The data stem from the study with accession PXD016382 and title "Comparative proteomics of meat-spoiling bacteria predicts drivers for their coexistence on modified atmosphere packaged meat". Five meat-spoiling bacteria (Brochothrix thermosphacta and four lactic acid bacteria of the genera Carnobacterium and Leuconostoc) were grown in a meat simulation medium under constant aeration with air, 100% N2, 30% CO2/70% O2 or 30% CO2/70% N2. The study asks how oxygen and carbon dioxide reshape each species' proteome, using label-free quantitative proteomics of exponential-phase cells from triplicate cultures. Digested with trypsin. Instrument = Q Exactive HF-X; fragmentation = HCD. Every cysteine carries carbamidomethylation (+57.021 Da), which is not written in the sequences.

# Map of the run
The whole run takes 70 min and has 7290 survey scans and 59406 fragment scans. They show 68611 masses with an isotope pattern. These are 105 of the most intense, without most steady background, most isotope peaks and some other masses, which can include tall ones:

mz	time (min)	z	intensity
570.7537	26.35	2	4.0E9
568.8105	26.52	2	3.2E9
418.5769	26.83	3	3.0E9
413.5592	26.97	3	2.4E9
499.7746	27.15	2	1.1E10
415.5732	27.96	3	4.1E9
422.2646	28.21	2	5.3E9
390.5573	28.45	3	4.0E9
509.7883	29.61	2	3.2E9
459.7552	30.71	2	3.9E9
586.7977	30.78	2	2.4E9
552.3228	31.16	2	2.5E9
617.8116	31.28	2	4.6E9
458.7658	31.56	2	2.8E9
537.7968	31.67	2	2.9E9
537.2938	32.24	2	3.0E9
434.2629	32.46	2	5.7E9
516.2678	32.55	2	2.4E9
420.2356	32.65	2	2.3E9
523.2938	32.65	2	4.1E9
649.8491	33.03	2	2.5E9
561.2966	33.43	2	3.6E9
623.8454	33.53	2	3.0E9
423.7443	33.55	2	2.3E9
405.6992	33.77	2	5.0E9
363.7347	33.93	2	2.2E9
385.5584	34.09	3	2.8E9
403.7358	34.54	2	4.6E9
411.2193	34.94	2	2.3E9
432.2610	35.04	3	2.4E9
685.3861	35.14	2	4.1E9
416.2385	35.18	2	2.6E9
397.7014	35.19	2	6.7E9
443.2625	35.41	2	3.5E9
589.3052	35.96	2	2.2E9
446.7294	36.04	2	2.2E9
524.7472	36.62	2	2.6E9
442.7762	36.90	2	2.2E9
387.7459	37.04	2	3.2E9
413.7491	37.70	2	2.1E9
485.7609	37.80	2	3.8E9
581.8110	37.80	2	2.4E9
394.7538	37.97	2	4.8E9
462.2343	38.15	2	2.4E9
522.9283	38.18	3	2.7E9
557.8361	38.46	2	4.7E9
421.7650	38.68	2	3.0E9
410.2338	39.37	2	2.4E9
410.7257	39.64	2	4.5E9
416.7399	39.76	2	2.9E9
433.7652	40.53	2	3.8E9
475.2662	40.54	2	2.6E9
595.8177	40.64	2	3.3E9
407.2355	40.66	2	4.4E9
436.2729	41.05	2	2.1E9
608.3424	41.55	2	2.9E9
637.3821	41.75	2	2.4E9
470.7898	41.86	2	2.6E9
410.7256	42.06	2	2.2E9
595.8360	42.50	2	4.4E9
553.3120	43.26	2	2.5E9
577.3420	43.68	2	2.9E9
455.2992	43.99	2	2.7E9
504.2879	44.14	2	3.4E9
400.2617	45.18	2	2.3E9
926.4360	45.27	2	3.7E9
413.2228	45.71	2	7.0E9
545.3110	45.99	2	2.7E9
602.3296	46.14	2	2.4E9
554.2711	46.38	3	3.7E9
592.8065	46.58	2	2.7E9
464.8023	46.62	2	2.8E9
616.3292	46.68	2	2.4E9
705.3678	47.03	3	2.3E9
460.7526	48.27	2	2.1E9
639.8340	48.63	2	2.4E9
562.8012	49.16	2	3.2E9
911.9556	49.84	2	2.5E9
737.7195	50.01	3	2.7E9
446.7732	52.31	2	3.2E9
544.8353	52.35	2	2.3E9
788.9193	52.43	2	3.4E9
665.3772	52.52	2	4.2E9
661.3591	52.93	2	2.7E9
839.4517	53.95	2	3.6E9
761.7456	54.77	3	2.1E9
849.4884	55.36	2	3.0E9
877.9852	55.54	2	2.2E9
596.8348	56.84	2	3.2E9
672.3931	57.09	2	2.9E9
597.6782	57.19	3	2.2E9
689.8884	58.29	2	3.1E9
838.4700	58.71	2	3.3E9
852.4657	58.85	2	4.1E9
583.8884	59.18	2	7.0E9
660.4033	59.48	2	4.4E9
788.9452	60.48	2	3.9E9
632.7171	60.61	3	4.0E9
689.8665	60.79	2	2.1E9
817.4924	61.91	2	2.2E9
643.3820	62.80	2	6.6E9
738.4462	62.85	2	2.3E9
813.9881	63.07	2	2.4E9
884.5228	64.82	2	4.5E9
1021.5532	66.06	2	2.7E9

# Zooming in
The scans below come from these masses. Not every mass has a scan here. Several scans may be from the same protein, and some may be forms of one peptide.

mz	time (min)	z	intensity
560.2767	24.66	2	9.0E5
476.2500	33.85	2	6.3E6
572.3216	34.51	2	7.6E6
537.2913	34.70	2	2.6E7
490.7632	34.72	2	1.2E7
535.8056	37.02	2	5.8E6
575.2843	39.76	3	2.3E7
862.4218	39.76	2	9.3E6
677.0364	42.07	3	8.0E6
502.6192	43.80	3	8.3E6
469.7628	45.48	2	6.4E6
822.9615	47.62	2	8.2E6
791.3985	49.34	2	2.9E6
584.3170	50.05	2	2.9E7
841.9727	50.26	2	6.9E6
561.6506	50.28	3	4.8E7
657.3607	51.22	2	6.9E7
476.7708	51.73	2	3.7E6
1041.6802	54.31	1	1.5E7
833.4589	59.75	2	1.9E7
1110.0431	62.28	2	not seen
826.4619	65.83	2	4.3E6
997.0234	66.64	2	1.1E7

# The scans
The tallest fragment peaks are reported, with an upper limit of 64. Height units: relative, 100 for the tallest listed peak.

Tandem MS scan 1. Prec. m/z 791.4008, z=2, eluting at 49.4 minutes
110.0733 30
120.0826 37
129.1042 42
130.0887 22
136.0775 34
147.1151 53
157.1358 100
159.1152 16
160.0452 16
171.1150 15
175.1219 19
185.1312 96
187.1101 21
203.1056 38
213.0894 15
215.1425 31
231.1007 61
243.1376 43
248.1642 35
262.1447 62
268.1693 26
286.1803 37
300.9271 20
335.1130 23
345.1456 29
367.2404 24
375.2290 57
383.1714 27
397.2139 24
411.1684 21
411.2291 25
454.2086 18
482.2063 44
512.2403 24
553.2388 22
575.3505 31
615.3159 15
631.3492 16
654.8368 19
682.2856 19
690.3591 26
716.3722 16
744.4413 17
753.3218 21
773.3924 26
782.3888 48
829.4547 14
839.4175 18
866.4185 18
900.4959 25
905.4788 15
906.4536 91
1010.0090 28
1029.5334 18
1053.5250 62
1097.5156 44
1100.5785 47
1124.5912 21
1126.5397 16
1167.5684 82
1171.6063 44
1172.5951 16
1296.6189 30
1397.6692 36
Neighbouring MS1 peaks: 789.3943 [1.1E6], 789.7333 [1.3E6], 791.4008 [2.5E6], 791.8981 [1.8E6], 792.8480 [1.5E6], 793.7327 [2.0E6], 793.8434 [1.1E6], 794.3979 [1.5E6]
Best candidate: GTDHAAEAITGFYTK (fairly confident)
From: NH(3)-dependent NAD(+) synthetase (nadE, A0A1D2LV42)
Assignments:
110.07: immonium H
120.08: immonium F
129.10: y1-H2O
130.09: y1-NH3
136.08: immonium Y
147.12: y1
248.16: y2
268.17: internal AIT-H2O
286.18: internal AIT
383.17: a4
411.17: b4
411.23: y3
454.21: a5
482.21: b5
553.24: b6
615.32: y5
654.84: y12++
682.29: b7
716.37: y6
753.32: b8
782.39: p-H2O++
829.45: y7
866.42: b9
900.50: y8
1029.53: y9
1100.58: y10
1171.61: y11

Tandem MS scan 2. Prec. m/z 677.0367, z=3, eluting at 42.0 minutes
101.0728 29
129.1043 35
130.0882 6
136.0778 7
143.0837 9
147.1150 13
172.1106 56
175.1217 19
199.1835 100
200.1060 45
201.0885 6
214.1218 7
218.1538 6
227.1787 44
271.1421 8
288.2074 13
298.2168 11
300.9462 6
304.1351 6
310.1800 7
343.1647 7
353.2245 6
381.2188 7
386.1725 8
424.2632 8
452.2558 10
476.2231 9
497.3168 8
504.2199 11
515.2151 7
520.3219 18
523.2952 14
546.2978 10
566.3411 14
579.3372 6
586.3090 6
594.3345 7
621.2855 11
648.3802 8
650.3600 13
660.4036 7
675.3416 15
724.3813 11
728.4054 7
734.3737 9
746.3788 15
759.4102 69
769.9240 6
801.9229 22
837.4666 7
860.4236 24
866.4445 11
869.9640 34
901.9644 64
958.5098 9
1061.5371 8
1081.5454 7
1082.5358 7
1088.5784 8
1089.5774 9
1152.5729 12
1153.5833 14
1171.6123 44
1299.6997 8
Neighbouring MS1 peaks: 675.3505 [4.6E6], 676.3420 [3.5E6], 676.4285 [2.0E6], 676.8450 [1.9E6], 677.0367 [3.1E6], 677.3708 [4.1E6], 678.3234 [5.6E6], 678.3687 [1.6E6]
Best candidate: IIAEM(ox)GVKPTINAEEEIR (confident)
From: NH(3)-dependent NAD(+) synthetase (nadE, A0A1D2LV42)
Assignments:
175.12: y1
199.18: a2
201.09: internal AE
227.18: b2
288.21: y2
298.22: b3
304.14: internal M(ox)GV
546.30: y4
586.31: y10++
650.36: y11++
675.34: y5
728.41: y13++
746.38: y6
769.92: y14-CH4SO++
801.92: y14++
860.42: y7
866.44: y15++
869.96: y16-CH4SO++
901.96: y16++
958.51: y17++
1171.61: y10
1299.70: y11

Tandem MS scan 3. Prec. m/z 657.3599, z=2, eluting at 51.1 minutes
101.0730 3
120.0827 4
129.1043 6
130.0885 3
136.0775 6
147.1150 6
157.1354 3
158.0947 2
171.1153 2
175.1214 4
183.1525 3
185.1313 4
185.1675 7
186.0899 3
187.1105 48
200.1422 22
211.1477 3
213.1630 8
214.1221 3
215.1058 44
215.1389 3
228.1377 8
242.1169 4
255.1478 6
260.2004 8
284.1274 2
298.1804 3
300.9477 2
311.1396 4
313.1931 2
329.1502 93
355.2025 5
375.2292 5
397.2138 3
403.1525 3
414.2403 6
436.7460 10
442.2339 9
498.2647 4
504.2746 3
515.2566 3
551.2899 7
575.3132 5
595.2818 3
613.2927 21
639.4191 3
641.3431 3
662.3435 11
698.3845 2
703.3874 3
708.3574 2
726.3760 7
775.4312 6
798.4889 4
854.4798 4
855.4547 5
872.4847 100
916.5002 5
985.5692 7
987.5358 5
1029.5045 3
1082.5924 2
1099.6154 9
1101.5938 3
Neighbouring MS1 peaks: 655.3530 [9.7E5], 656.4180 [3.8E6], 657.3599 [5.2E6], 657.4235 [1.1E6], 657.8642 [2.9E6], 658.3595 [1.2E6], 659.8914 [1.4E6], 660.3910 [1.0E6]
Best candidate: DVNLPLSAEDIK (confident)
From: Peptide deformylase (defB, A0A1D2K9P2)
Assignments:
129.10: y1-H2O
130.09: y1-NH3
147.12: y1
183.15: internal LP-CO
187.11: a2
200.14: internal NL-CO
211.15: internal LP
214.12: internal VN
215.11: b2
228.14: internal NL
260.20: y2
298.18: internal PLS
311.14: b3-H2O
329.15: b3
375.23: y3
403.15: internal SAED
414.24: a4
436.75: y8++
442.23: b4
498.26: internal PLSAE
504.27: y4
575.31: y5
613.29: internal PLSAED
662.34: y6
775.43: y7
854.48: y8-H2O
855.45: y8-NH3
872.48: y8
985.57: y9
1082.59: y10-NH3
1099.62: y10

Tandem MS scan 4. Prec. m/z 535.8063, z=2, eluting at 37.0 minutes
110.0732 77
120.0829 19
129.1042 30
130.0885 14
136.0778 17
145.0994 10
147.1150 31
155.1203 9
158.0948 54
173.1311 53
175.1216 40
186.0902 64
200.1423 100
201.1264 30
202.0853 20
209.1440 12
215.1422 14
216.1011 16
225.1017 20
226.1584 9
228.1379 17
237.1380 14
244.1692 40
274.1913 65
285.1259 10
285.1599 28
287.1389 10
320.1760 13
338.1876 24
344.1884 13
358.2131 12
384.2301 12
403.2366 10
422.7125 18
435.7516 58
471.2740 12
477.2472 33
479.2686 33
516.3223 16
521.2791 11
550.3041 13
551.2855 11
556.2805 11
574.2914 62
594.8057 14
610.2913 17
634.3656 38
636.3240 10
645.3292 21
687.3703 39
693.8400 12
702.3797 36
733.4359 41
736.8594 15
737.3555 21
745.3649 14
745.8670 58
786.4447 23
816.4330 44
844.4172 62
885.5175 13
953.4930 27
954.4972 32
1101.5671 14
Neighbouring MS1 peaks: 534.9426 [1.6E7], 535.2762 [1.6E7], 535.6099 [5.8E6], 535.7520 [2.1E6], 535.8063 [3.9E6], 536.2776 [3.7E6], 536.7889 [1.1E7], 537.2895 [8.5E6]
Best candidate: ISHVLYNPK (fairly confident)
From: Peptide deformylase (defB, A0A1D2K9P2)
Assignments:
110.07: immonium H
129.10: y1-H2O
130.09: y1-NH3
136.08: immonium Y
147.12: y1
173.13: a2
201.13: b2
226.16: y2-H2O
244.17: y2
320.18: b3-H2O
338.19: b3
358.21: y3
435.75: y7++
479.27: y8++
521.28: y4
634.37: y5
733.44: y6

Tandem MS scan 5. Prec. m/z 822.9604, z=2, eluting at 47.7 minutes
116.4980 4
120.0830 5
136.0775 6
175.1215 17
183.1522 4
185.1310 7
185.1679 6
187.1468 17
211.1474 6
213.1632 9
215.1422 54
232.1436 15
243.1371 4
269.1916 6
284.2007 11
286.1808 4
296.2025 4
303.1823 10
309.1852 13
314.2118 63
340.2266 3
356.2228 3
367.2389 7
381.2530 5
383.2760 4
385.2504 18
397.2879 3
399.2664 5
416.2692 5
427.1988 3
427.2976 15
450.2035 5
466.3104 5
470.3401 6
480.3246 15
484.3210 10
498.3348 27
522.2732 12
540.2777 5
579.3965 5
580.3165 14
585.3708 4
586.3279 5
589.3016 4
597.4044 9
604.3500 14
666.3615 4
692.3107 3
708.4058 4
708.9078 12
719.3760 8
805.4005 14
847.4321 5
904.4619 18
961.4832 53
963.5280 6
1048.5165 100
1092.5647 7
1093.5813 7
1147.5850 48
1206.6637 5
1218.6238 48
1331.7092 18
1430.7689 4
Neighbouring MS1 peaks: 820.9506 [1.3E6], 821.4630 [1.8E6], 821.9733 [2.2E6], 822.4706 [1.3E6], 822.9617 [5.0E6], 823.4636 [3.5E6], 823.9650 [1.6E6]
Best candidate: TLVIAVSGGQDSTLAGR (confident)
From: NH(3)-dependent NAD(+) synthetase (nadE, A0A1D2LV42)
Assignments:
175.12: y1
185.13: internal IA
185.17: internal LV-CO
187.15: a2
213.16: internal LV
215.14: b2
232.14: y2
284.20: internal VIA
286.18: internal TLA
296.20: b3-H2O
303.18: y3
314.21: b3
397.29: internal LVIA
416.27: y4
427.30: b4
470.34: a5
480.32: b5-H2O
498.33: b5
579.40: b6-H2O
597.40: b6
604.35: y6
666.36: y14++
719.38: y7
847.43: y8
904.46: y9
961.48: y10
1048.52: y11
1147.59: y12
1218.62: y13
1331.71: y14
1430.77: y15

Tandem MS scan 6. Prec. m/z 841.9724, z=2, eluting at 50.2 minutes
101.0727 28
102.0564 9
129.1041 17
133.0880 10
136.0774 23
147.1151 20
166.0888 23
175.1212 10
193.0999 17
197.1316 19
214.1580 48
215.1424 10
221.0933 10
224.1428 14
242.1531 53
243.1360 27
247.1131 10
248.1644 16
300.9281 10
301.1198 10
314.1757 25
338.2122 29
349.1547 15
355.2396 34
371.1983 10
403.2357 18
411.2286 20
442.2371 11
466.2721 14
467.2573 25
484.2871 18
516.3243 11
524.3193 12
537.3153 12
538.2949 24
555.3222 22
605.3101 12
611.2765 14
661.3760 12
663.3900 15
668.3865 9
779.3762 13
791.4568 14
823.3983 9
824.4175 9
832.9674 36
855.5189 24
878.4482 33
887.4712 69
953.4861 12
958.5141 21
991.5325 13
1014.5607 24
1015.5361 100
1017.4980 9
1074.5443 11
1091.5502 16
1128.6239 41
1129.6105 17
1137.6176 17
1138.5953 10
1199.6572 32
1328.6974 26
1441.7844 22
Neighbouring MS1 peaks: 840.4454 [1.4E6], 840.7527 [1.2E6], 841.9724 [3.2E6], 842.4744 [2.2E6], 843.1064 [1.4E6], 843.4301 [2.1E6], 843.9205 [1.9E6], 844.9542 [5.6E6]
Best candidate: QLLEALGAPEHLYTK (confident)
From: NH(3)-dependent NAD(+) synthetase (nadE, A0A1D2LV42)
Assignments:
101.07: a1
102.06: immonium E
129.10: y1-H2O
136.08: immonium Y
147.12: y1
214.16: a2
215.14: internal LE-CO
224.14: b2-H2O
242.15: b2
243.14: internal LE
248.16: y2
314.18: internal LEA
338.21: b3-NH3
355.24: b3
371.20: internal EALG
411.23: y3
466.27: b4-H2O
467.26: b4-NH3
484.29: b4
524.32: y4
537.32: b5-H2O
538.29: b5-NH3
555.32: b5
661.38: y5
832.97: p-H2O++
887.47: y7
958.51: y8
1015.54: y9
1128.62: y10
1199.66: y11
1328.70: y12
1441.78: y13

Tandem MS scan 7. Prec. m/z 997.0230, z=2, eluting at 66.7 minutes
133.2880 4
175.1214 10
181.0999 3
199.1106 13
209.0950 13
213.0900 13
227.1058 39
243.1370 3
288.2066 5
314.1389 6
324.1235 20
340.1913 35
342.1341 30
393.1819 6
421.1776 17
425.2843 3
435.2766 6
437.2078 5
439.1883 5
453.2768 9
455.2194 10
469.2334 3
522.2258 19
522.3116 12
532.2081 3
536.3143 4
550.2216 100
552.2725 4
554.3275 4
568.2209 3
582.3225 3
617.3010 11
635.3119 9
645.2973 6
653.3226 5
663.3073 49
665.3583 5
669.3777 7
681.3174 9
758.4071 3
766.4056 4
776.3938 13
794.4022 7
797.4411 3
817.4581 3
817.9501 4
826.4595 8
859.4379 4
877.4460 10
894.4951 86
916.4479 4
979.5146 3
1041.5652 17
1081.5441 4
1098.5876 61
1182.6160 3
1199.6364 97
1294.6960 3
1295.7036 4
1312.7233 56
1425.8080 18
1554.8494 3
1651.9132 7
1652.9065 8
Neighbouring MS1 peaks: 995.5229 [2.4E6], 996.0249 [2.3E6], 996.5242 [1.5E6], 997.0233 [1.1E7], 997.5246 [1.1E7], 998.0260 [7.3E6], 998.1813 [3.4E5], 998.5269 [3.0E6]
Best candidate: EPDPELLTGFPQFSFLR (confident)
From: Cof-type HAD-IIB family hydrolase (BTBSAS_40132, A0A1D2KMY5)
Assignments:
175.12: y1
199.11: a2
209.10: b2-H2O
213.09: internal PD
227.11: b2
243.14: internal EL
288.21: y2
314.14: a3
324.12: b3-H2O
340.19: internal PEL
342.13: b3
421.18: b4-H2O
435.28: y3
439.19: b4
453.28: internal PELL
455.22: internal DPEL
522.31: y4
550.22: b5-H2O
552.27: internal PDPEL
554.33: internal PELLT
653.32: a6
663.31: b6-H2O
665.36: internal PDPELL
669.38: y5
681.32: b6
766.41: a7
776.39: b7-H2O
794.40: b7
797.44: y6
817.46: y14-H2O++
817.95: y14-NH3++
826.46: y14++
877.45: b8-H2O
894.50: y7
1041.57: y8
1081.54: b10-H2O
1098.59: y9
1182.62: y10-NH3
1199.64: y10
1295.70: y11-NH3
1312.72: y11
1425.81: y12
1554.85: y13
1651.91: y14
1652.91: y14 isotope

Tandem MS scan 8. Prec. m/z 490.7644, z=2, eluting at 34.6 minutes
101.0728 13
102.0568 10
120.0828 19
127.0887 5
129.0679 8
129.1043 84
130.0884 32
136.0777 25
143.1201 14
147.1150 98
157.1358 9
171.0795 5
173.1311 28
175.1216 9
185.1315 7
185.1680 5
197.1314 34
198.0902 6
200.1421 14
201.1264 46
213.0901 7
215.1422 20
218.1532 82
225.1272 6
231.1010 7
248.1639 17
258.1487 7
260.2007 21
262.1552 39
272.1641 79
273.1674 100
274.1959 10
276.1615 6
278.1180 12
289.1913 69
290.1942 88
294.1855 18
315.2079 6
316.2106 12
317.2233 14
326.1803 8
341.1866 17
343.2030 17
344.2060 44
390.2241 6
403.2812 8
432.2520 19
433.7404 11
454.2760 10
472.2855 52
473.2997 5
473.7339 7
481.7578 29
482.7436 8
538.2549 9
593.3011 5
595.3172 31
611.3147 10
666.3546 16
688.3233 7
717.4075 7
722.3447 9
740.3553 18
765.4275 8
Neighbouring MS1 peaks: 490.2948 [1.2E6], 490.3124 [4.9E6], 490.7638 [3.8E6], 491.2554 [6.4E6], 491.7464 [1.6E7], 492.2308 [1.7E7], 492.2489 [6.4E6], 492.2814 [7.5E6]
Best candidate: QSGIYN(deam)GLK (confident)
From: Cof-type HAD-IIB family hydrolase (BTBSAS_40132, A0A1D2KMY5)
Assignments:
101.07: a1
129.10: y1-H2O
130.09: y1-NH3
136.08: immonium Y
147.12: y1
198.09: b2-H2O
258.15: internal SGI
260.20: y2
317.22: y3
432.25: y4
481.76: p-H2O++
595.32: y5
765.43: y7

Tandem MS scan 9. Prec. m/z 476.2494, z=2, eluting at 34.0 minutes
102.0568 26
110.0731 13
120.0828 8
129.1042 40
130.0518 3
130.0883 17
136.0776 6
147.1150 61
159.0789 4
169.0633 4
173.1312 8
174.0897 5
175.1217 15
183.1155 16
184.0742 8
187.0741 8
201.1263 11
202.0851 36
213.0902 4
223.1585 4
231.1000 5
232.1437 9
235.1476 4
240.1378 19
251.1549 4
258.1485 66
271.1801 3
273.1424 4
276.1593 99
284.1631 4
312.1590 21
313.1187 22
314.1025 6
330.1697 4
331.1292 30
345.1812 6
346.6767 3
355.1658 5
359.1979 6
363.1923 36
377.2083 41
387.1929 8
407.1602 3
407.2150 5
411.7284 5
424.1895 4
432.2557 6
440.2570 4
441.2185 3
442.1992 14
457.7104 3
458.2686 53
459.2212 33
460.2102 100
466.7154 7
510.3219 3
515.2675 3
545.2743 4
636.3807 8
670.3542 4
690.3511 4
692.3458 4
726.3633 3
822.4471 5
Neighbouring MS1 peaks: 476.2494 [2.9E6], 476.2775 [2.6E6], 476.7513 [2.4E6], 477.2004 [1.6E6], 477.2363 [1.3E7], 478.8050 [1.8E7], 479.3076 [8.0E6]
Best candidate: (ac)-SGEFDKVK (fairly confident)
From: CsbD family protein (csbD, A0A291BYV3)
Assignments:
102.06: a1
120.08: immonium F
129.10: y1-H2O
130.05: b1
130.09: y1-NH3
147.12: y1
159.08: a2
169.06: b2-H2O
187.07: b2
411.73: y7++
636.38: y5
822.45: y7

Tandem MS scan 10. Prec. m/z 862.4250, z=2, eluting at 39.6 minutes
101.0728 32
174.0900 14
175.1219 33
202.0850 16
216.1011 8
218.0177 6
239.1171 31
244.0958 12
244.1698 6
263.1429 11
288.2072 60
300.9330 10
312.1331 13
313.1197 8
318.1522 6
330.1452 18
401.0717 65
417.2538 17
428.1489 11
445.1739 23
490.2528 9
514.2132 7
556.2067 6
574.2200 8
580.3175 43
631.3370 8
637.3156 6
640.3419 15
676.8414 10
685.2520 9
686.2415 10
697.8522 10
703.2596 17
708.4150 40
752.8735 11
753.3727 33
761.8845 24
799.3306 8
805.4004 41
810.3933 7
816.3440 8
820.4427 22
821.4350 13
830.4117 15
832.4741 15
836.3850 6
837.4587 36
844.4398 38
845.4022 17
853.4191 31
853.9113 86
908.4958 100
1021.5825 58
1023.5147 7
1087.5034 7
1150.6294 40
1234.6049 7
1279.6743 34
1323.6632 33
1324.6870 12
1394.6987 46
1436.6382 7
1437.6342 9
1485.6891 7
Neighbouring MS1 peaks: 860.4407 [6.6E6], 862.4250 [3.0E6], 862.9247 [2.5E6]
Best candidate: NSQDEEIAEKYELR (confident)
From: Peptide deformylase (defB, A0A1D2K9P2)
Assignments:
101.07: immonium Q
174.09: a2
175.12: y1
202.09: b2
216.10: internal SQ
244.10: internal QD
288.21: y2
312.13: b3-H2O
313.12: b3-NH3
330.15: b3
417.25: y3
428.15: b4-NH3
445.17: b4
556.21: b5-H2O
574.22: b5
580.32: y4
631.34: y10-H2O++
640.34: y10++
685.25: b6-H2O
686.24: b6-NH3
697.85: y11++
703.26: b6
708.42: y5
752.87: y12-H2O++
753.37: y12-NH3++
761.88: y12++
805.40: y13++
816.34: b7
837.46: y6
853.42: p-H2O++
853.91: p-NH3++
908.50: y7
1021.58: y8
1150.63: y9
1279.67: y10
1394.70: y11
1436.64: b12
1437.63: b12 isotope

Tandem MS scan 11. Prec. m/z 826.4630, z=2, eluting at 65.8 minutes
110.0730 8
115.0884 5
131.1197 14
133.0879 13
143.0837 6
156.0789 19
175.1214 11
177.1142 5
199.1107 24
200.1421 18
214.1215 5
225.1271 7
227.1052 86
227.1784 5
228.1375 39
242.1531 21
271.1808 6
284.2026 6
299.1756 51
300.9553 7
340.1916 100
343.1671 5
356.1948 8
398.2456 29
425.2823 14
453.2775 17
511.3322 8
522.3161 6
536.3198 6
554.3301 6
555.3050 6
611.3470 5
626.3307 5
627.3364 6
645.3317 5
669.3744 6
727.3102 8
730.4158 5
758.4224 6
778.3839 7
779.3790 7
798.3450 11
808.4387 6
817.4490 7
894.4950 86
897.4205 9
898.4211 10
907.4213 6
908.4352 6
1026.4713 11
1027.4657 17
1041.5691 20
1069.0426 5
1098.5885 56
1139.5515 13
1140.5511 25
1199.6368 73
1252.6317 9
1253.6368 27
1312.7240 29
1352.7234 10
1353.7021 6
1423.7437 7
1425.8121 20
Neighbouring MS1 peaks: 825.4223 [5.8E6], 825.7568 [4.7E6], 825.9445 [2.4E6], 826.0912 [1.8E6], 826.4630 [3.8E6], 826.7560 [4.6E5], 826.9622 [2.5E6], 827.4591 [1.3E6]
Compared with scan 7, the neutral mass is about 341.12 Da lighter. Recurring here: that scan's y1, y4, y7, y8, y9, y10, y11 and y12. Moved by the same mass: that scan's b6 to 340.19 (b3 here), b7 to 453.28 (b4 here).
Best candidate: PELLTGFPQFSFLR (confident)
From: Cof-type HAD-IIB family hydrolase (BTBSAS_40132, A0A1D2KMY5)
Assignments:
175.12: y1
199.11: a2
227.11: b2
227.18: internal LL
271.18: y2-NH3
340.19: b3
425.28: a4
453.28: b4
522.32: y4
536.32: b5-H2O
554.33: b5
611.35: b6
758.42: b7
817.45: p-H2O++
894.50: y7
1041.57: y8
1098.59: y9
1199.64: y10
1312.72: y11
1425.81: y12

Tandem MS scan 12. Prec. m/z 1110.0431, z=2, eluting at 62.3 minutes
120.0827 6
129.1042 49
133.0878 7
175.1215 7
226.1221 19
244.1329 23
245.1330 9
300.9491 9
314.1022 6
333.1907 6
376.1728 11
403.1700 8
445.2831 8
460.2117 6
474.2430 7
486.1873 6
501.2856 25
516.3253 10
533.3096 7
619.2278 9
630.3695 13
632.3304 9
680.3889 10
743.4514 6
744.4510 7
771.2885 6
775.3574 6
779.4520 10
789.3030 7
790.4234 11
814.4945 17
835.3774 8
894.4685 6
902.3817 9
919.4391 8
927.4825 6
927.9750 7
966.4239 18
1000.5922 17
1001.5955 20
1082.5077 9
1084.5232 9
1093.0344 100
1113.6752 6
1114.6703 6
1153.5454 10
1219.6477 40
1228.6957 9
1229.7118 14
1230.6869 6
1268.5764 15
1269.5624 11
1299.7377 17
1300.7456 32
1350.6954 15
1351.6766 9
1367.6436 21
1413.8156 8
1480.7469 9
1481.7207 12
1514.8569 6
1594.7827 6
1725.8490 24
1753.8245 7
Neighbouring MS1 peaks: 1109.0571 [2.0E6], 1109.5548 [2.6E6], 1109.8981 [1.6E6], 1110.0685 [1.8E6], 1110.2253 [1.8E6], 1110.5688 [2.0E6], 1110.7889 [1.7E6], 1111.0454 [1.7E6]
Best candidate: no reliable match

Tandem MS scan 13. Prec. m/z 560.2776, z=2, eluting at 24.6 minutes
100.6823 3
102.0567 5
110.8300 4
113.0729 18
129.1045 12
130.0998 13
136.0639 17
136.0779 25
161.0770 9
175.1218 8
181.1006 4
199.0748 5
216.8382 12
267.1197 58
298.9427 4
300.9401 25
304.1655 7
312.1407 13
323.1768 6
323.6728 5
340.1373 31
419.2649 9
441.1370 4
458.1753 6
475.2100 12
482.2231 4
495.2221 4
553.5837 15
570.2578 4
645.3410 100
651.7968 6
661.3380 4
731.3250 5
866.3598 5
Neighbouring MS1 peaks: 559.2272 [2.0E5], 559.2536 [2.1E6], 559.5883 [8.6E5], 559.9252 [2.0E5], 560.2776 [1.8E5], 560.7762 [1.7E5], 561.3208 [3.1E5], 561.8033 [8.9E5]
Best candidate: no peptide assigned

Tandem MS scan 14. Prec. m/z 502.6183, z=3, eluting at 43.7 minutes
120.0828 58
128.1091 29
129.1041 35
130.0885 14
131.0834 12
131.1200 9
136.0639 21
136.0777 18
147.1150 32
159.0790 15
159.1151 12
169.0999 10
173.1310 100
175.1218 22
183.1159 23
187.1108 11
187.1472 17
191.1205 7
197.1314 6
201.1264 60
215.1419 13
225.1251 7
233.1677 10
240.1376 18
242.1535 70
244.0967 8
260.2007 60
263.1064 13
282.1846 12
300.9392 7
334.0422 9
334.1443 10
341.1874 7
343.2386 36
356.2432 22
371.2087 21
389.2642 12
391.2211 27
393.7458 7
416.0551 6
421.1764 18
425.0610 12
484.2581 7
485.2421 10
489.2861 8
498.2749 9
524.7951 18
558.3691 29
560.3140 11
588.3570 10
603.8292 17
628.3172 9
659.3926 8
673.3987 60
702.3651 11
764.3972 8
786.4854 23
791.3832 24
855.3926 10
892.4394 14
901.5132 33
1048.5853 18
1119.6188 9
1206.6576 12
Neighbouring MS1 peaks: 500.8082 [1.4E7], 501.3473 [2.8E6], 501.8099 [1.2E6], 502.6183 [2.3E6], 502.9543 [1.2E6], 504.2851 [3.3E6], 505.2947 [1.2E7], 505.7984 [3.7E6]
Best candidate: VTVSAFDIN(deam)SKPVK (confident)
From: Peptide deformylase (defB, A0A1D2K9P2)
Assignments:
120.08: immonium F
129.10: y1-H2O
130.09: y1-NH3
131.08: internal SA-CO
147.12: y1
159.08: internal SA
159.12: internal VS-CO
169.10: internal VS-H2O
173.13: a2
183.12: b2-H2O
187.11: internal VS
197.13: internal PV
201.13: b2
263.11: internal FD
282.18: b3-H2O
334.14: internal AFD
343.24: y3
393.75: y7++
421.18: internal SAFD
524.80: y9++
558.37: y5
560.31: y10++
603.83: y11++
673.40: y6
786.49: y7
901.51: y8
1048.59: y9
1119.62: y10
1206.66: y11

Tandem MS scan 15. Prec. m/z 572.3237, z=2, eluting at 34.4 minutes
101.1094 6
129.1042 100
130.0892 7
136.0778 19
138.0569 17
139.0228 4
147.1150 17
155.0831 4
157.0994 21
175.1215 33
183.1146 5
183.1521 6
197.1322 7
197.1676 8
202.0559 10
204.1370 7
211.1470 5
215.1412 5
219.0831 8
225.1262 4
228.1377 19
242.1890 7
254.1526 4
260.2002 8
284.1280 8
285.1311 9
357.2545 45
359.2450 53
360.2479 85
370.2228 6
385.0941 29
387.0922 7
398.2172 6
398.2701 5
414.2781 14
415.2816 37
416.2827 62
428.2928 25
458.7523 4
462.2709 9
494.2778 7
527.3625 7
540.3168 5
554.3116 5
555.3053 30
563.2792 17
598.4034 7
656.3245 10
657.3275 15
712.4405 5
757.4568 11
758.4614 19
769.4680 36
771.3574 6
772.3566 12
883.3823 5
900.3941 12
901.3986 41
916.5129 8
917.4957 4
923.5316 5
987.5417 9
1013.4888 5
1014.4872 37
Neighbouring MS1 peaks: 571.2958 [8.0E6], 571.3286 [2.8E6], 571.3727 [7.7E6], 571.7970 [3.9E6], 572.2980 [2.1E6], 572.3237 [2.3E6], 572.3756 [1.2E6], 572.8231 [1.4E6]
Best candidate: GVAM(ox)GNAVAPLK (confident)
From: Cof-type HAD-IIB family hydrolase (BTBSAS_40132, A0A1D2KMY5)
Assignments:
101.11: immonium K
129.10: a2
130.09: y1-NH3
147.12: y1
157.10: b2
228.14: b3
242.19: y2-H2O
260.20: y2
357.25: y3
428.29: y4
458.75: y9++
494.28: y10++
527.36: y5
598.40: y6
712.44: y7
769.47: y8
916.51: y9
987.54: y10

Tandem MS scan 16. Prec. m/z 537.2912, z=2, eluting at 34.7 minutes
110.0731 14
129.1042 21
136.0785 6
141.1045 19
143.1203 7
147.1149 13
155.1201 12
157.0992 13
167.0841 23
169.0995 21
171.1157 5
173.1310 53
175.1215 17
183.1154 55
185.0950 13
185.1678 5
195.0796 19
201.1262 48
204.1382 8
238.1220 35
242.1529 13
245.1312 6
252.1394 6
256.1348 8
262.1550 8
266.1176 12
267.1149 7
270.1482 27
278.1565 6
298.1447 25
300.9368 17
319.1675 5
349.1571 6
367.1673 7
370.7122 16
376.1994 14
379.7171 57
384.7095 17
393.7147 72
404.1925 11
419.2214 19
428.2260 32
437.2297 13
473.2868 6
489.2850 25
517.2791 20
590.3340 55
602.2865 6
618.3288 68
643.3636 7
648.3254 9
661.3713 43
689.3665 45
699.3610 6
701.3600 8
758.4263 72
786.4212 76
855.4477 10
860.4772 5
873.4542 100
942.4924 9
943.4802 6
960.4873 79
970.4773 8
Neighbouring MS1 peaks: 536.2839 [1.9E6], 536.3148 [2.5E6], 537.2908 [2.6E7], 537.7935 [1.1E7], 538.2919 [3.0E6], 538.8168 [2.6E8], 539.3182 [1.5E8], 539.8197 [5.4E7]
Best candidate: no reliable match

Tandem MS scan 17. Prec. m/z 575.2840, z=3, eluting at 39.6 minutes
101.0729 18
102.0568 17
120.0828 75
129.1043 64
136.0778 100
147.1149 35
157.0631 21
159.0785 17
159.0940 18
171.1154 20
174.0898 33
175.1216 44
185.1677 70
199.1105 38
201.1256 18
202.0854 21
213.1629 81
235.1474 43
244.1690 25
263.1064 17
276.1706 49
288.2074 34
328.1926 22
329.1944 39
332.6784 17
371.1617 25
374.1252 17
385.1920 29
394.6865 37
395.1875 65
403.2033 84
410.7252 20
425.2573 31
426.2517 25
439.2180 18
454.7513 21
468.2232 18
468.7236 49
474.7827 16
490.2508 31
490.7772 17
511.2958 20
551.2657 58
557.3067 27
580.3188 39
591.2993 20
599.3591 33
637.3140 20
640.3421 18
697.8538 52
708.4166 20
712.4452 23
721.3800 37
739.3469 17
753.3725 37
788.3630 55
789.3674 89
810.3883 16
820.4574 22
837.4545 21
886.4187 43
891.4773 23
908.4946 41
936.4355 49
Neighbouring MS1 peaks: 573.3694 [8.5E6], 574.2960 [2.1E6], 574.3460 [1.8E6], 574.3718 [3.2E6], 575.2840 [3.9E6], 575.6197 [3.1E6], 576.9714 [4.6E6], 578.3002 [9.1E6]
Same neutral mass as scan 10, at another charge and at about the same time. The peaks in common include scan 10's y1, y2, y4, y5, y6, y7, y10++ and y11++.
Best candidate: NSQDEEIAEKYELR (confident)
From: Peptide deformylase (defB, A0A1D2K9P2)
Assignments:
101.07: immonium Q
102.06: immonium E
136.08: immonium Y
174.09: a2
175.12: y1
202.09: b2
288.21: y2
374.13: internal DEE
410.73: y6-NH3++
454.75: y7++
511.30: y8++
580.32: y4
640.34: y10++
697.85: y11++
708.42: y5
753.37: y12-NH3++
837.45: y6
891.48: y7-NH3
908.49: y7

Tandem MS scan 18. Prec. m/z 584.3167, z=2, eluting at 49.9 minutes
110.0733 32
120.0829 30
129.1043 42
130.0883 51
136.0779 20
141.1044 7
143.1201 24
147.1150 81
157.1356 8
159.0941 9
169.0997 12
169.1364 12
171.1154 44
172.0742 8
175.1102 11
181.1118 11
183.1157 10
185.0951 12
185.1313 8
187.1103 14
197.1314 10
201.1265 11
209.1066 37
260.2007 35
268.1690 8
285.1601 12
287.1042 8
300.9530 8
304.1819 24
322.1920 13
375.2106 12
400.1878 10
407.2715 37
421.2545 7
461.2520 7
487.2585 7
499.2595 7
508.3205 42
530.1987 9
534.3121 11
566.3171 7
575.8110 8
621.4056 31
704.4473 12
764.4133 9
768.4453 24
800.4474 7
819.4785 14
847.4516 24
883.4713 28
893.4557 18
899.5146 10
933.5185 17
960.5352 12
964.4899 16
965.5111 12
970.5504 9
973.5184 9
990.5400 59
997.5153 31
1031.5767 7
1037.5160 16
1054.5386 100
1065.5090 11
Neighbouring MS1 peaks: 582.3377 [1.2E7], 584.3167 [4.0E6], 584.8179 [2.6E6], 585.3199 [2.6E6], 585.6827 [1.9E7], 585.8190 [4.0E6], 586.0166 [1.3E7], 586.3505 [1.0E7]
Best candidate: IGNDM(ox)LTFLK (confident)
From: Peptide deformylase (defB, A0A1D2K9P2)
Assignments:
120.08: immonium F
129.10: y1-H2O
130.09: y1-NH3
143.12: a2
147.12: y1
171.12: b2
172.07: internal GN
260.20: y2
285.16: b3
287.10: internal GND
400.19: b4
407.27: y3
499.26: y8++
508.32: y4
530.20: b5-NH3
621.41: y5
704.45: y6-CH4SO
768.45: y6
819.48: y7-CH4SO
883.47: y7
933.52: y8-CH4SO
990.54: y9-CH4SO
997.52: y8
1037.52: y9-NH3
1054.54: y9

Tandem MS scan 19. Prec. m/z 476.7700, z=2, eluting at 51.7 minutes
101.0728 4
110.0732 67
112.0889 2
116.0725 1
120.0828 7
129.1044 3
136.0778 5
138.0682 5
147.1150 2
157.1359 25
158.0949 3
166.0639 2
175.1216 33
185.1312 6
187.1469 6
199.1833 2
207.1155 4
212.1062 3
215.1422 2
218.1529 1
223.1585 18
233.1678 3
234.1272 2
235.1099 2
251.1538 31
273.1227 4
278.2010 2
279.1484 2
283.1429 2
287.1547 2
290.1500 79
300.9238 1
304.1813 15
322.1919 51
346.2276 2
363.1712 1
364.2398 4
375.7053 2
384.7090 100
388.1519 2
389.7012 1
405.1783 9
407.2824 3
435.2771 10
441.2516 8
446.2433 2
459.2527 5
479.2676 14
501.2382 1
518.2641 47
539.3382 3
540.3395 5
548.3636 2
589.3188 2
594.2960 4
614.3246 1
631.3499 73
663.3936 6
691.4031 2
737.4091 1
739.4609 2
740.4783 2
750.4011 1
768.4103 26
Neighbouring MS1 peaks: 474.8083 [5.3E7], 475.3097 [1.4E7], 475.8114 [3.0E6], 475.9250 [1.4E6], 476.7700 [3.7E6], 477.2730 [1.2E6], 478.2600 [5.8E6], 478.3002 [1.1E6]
Best candidate: ALHLLDDR (confident)
From: Peptide deformylase (defB, A0A1D2K9P2)
Assignments:
110.07: immonium H
112.09: immonium R-NH3
157.14: a2
158.09: y1-NH3
175.12: y1
185.13: b2
223.16: internal LH-CO
251.15: internal LH
273.12: y2-NH3
290.15: y2
304.18: b3-H2O
322.19: b3
364.24: internal LHL
375.71: y6-H2O++
384.71: y6++
388.15: y3-NH3
405.18: y3
407.28: a4
435.28: b4
441.25: y7++
479.27: internal HLLD
501.24: y4-NH3
518.26: y4
548.36: b5
614.32: y5-NH3
631.35: y5
663.39: b6
750.40: y6-H2O
768.41: y6

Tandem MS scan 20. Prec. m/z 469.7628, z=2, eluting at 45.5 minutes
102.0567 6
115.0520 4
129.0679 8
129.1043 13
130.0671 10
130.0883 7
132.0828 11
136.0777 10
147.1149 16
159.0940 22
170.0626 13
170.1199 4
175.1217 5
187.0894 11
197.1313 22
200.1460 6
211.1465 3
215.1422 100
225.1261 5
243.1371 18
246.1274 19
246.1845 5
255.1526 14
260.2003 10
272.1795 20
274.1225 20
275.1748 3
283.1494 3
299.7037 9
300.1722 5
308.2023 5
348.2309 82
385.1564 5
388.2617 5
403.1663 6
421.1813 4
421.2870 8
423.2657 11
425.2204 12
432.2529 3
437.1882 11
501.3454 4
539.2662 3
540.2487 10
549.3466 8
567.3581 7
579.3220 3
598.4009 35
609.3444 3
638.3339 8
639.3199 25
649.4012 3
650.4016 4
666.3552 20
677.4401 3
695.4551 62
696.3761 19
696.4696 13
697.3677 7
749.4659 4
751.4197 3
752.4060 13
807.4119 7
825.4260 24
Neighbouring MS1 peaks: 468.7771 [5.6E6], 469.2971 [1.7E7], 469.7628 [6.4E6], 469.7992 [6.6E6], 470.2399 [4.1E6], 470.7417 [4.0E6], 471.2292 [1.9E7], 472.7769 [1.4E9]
Best candidate: IESWYLK (fairly confident)
From: NH(3)-dependent NAD(+) synthetase (nadE, A0A1D2LV42)
Assignments:
102.06: immonium E
129.10: y1-H2O
130.09: y1-NH3
136.08: immonium Y
147.11: y1
159.09: immonium W
215.14: a2
225.13: b2-H2O
243.14: b2
260.20: y2
385.16: internal ESW-H2O
403.17: internal ESW
423.27: y3
437.19: internal SWY
609.34: y4
696.38: y5
807.41: y6-H2O
825.43: y6
Another precursor seems to contribute: WLVNYSR, 2+, precursor 469.26. Ions: y1 175.12, b2 300.17, y3 425.22, y4 539.27, y5 638.33, y6 751.42

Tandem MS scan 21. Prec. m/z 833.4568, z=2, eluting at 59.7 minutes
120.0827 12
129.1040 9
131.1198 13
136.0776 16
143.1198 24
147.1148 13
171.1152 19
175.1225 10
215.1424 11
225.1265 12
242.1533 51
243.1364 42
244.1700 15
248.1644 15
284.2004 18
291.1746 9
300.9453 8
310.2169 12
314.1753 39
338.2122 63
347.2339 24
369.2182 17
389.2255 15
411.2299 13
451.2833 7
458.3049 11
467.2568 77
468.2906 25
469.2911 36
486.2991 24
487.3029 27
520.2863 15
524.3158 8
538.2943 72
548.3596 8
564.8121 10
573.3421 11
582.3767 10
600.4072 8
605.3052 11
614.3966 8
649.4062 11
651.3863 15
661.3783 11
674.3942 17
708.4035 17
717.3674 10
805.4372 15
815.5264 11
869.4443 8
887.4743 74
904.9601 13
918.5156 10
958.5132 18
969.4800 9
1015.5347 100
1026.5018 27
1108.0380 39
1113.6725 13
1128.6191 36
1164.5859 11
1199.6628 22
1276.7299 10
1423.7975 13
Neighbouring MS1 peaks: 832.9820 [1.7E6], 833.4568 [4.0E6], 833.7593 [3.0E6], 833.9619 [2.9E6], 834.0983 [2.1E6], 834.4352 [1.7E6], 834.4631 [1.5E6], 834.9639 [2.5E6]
Against scan 6, the neutral mass is about 17.03 Da lighter. Recurring here: that scan's y3, y4, y5, y7, y8, y9, y10 and y11. Shifted by that mass: scan 6's b2 to 225.13, b3 to 338.21, b4 to 467.26, b5 to 538.29.
Best candidate: (pyro)-QLLEALGAPEHLYTK (confident)
From: NH(3)-dependent NAD(+) synthetase (nadE, A0A1D2LV42)
Assignments:
129.10: y1-H2O
136.08: immonium Y
143.12: internal LG-CO
147.11: y1
171.12: internal LG
215.14: internal LE-CO
225.13: b2
243.14: internal LE
248.16: y2
310.22: a3
314.18: internal LEA
338.21: b3
411.23: y3
467.26: b4
520.29: b5-H2O
524.32: y4
538.29: b5
564.81: y10++
651.39: b6
661.38: y5
708.40: b7
887.47: y7
958.51: y8
1015.53: y9
1128.62: y10
1199.66: y11
Another precursor seems to contribute: IQFYGTEVIGVTLPK, 2+, precursor 832.98. Ions: b2 242.15, y2 244.17, b3 389.23, y4 458.30, y6 614.40, y11 1113.67, y12 1276.73, y13 1423.80

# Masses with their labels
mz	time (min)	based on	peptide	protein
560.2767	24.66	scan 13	unknown	-
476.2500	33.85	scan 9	(ac)-SGEFDKVK	csbD
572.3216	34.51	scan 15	GVAM(ox)GNAVAPLK	Cof-type HAD-IIB family hydrolase (A0A1D2KMY5)
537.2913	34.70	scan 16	unknown	-
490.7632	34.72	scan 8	QSGIYN(deam)GLK	Cof-type HAD-IIB family hydrolase (A0A1D2KMY5)
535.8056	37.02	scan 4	ISHVLYNPK	defB
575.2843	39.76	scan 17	NSQDEEIAEKYELR	defB
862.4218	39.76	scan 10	NSQDEEIAEKYELR	defB
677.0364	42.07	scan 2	IIAEM(ox)GVKPTINAEEEIR	nadE
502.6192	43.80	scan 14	VTVSAFDIN(deam)SKPVK	defB
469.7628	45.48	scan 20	IESWYLK	nadE
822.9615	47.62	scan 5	TLVIAVSGGQDSTLAGR	nadE
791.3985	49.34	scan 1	GTDHAAEAITGFYTK	nadE
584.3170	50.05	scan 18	IGNDM(ox)LTFLK	defB
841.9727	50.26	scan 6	QLLEALGAPEHLYTK	nadE
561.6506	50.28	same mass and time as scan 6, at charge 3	QLLEALGAPEHLYTK	nadE
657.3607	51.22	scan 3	DVNLPLSAEDIK	defB
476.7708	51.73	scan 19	ALHLLDDR	defB
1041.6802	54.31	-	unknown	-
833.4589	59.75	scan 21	(pyro)-QLLEALGAPEHLYTK	nadE
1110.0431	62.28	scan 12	unknown	-
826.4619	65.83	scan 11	PELLTGFPQFSFLR	Cof-type HAD-IIB family hydrolase (A0A1D2KMY5)
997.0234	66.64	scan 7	EPDPELLTGFPQFSFLR	Cof-type HAD-IIB family hydrolase (A0A1D2KMY5)

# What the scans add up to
- Scans 1, 2, 5, 6, 20 and 21: 5 peptides of NH(3)-dependent NAD(+) synthetase (nadE, A0A1D2LV42). These scans cover residues 7-24, 42-58, 158-172, 193-207 and 250-256 of its 274 residues.
- Scans 3, 4, 10, 14, 17, 18 and 19: 6 peptides of Peptide deformylase (defB, A0A1D2K9P2). These scans cover residues 21-56, 74-81, 85-93 and 127-140 of its 183 residues.
- Scans 7, 8, 11 and 15: 4 peptides of Cof-type HAD-IIB family hydrolase (BTBSAS_40132, A0A1D2KMY5). These scans cover residues 153-169, 221-232 and 244-252 of its 257 residues.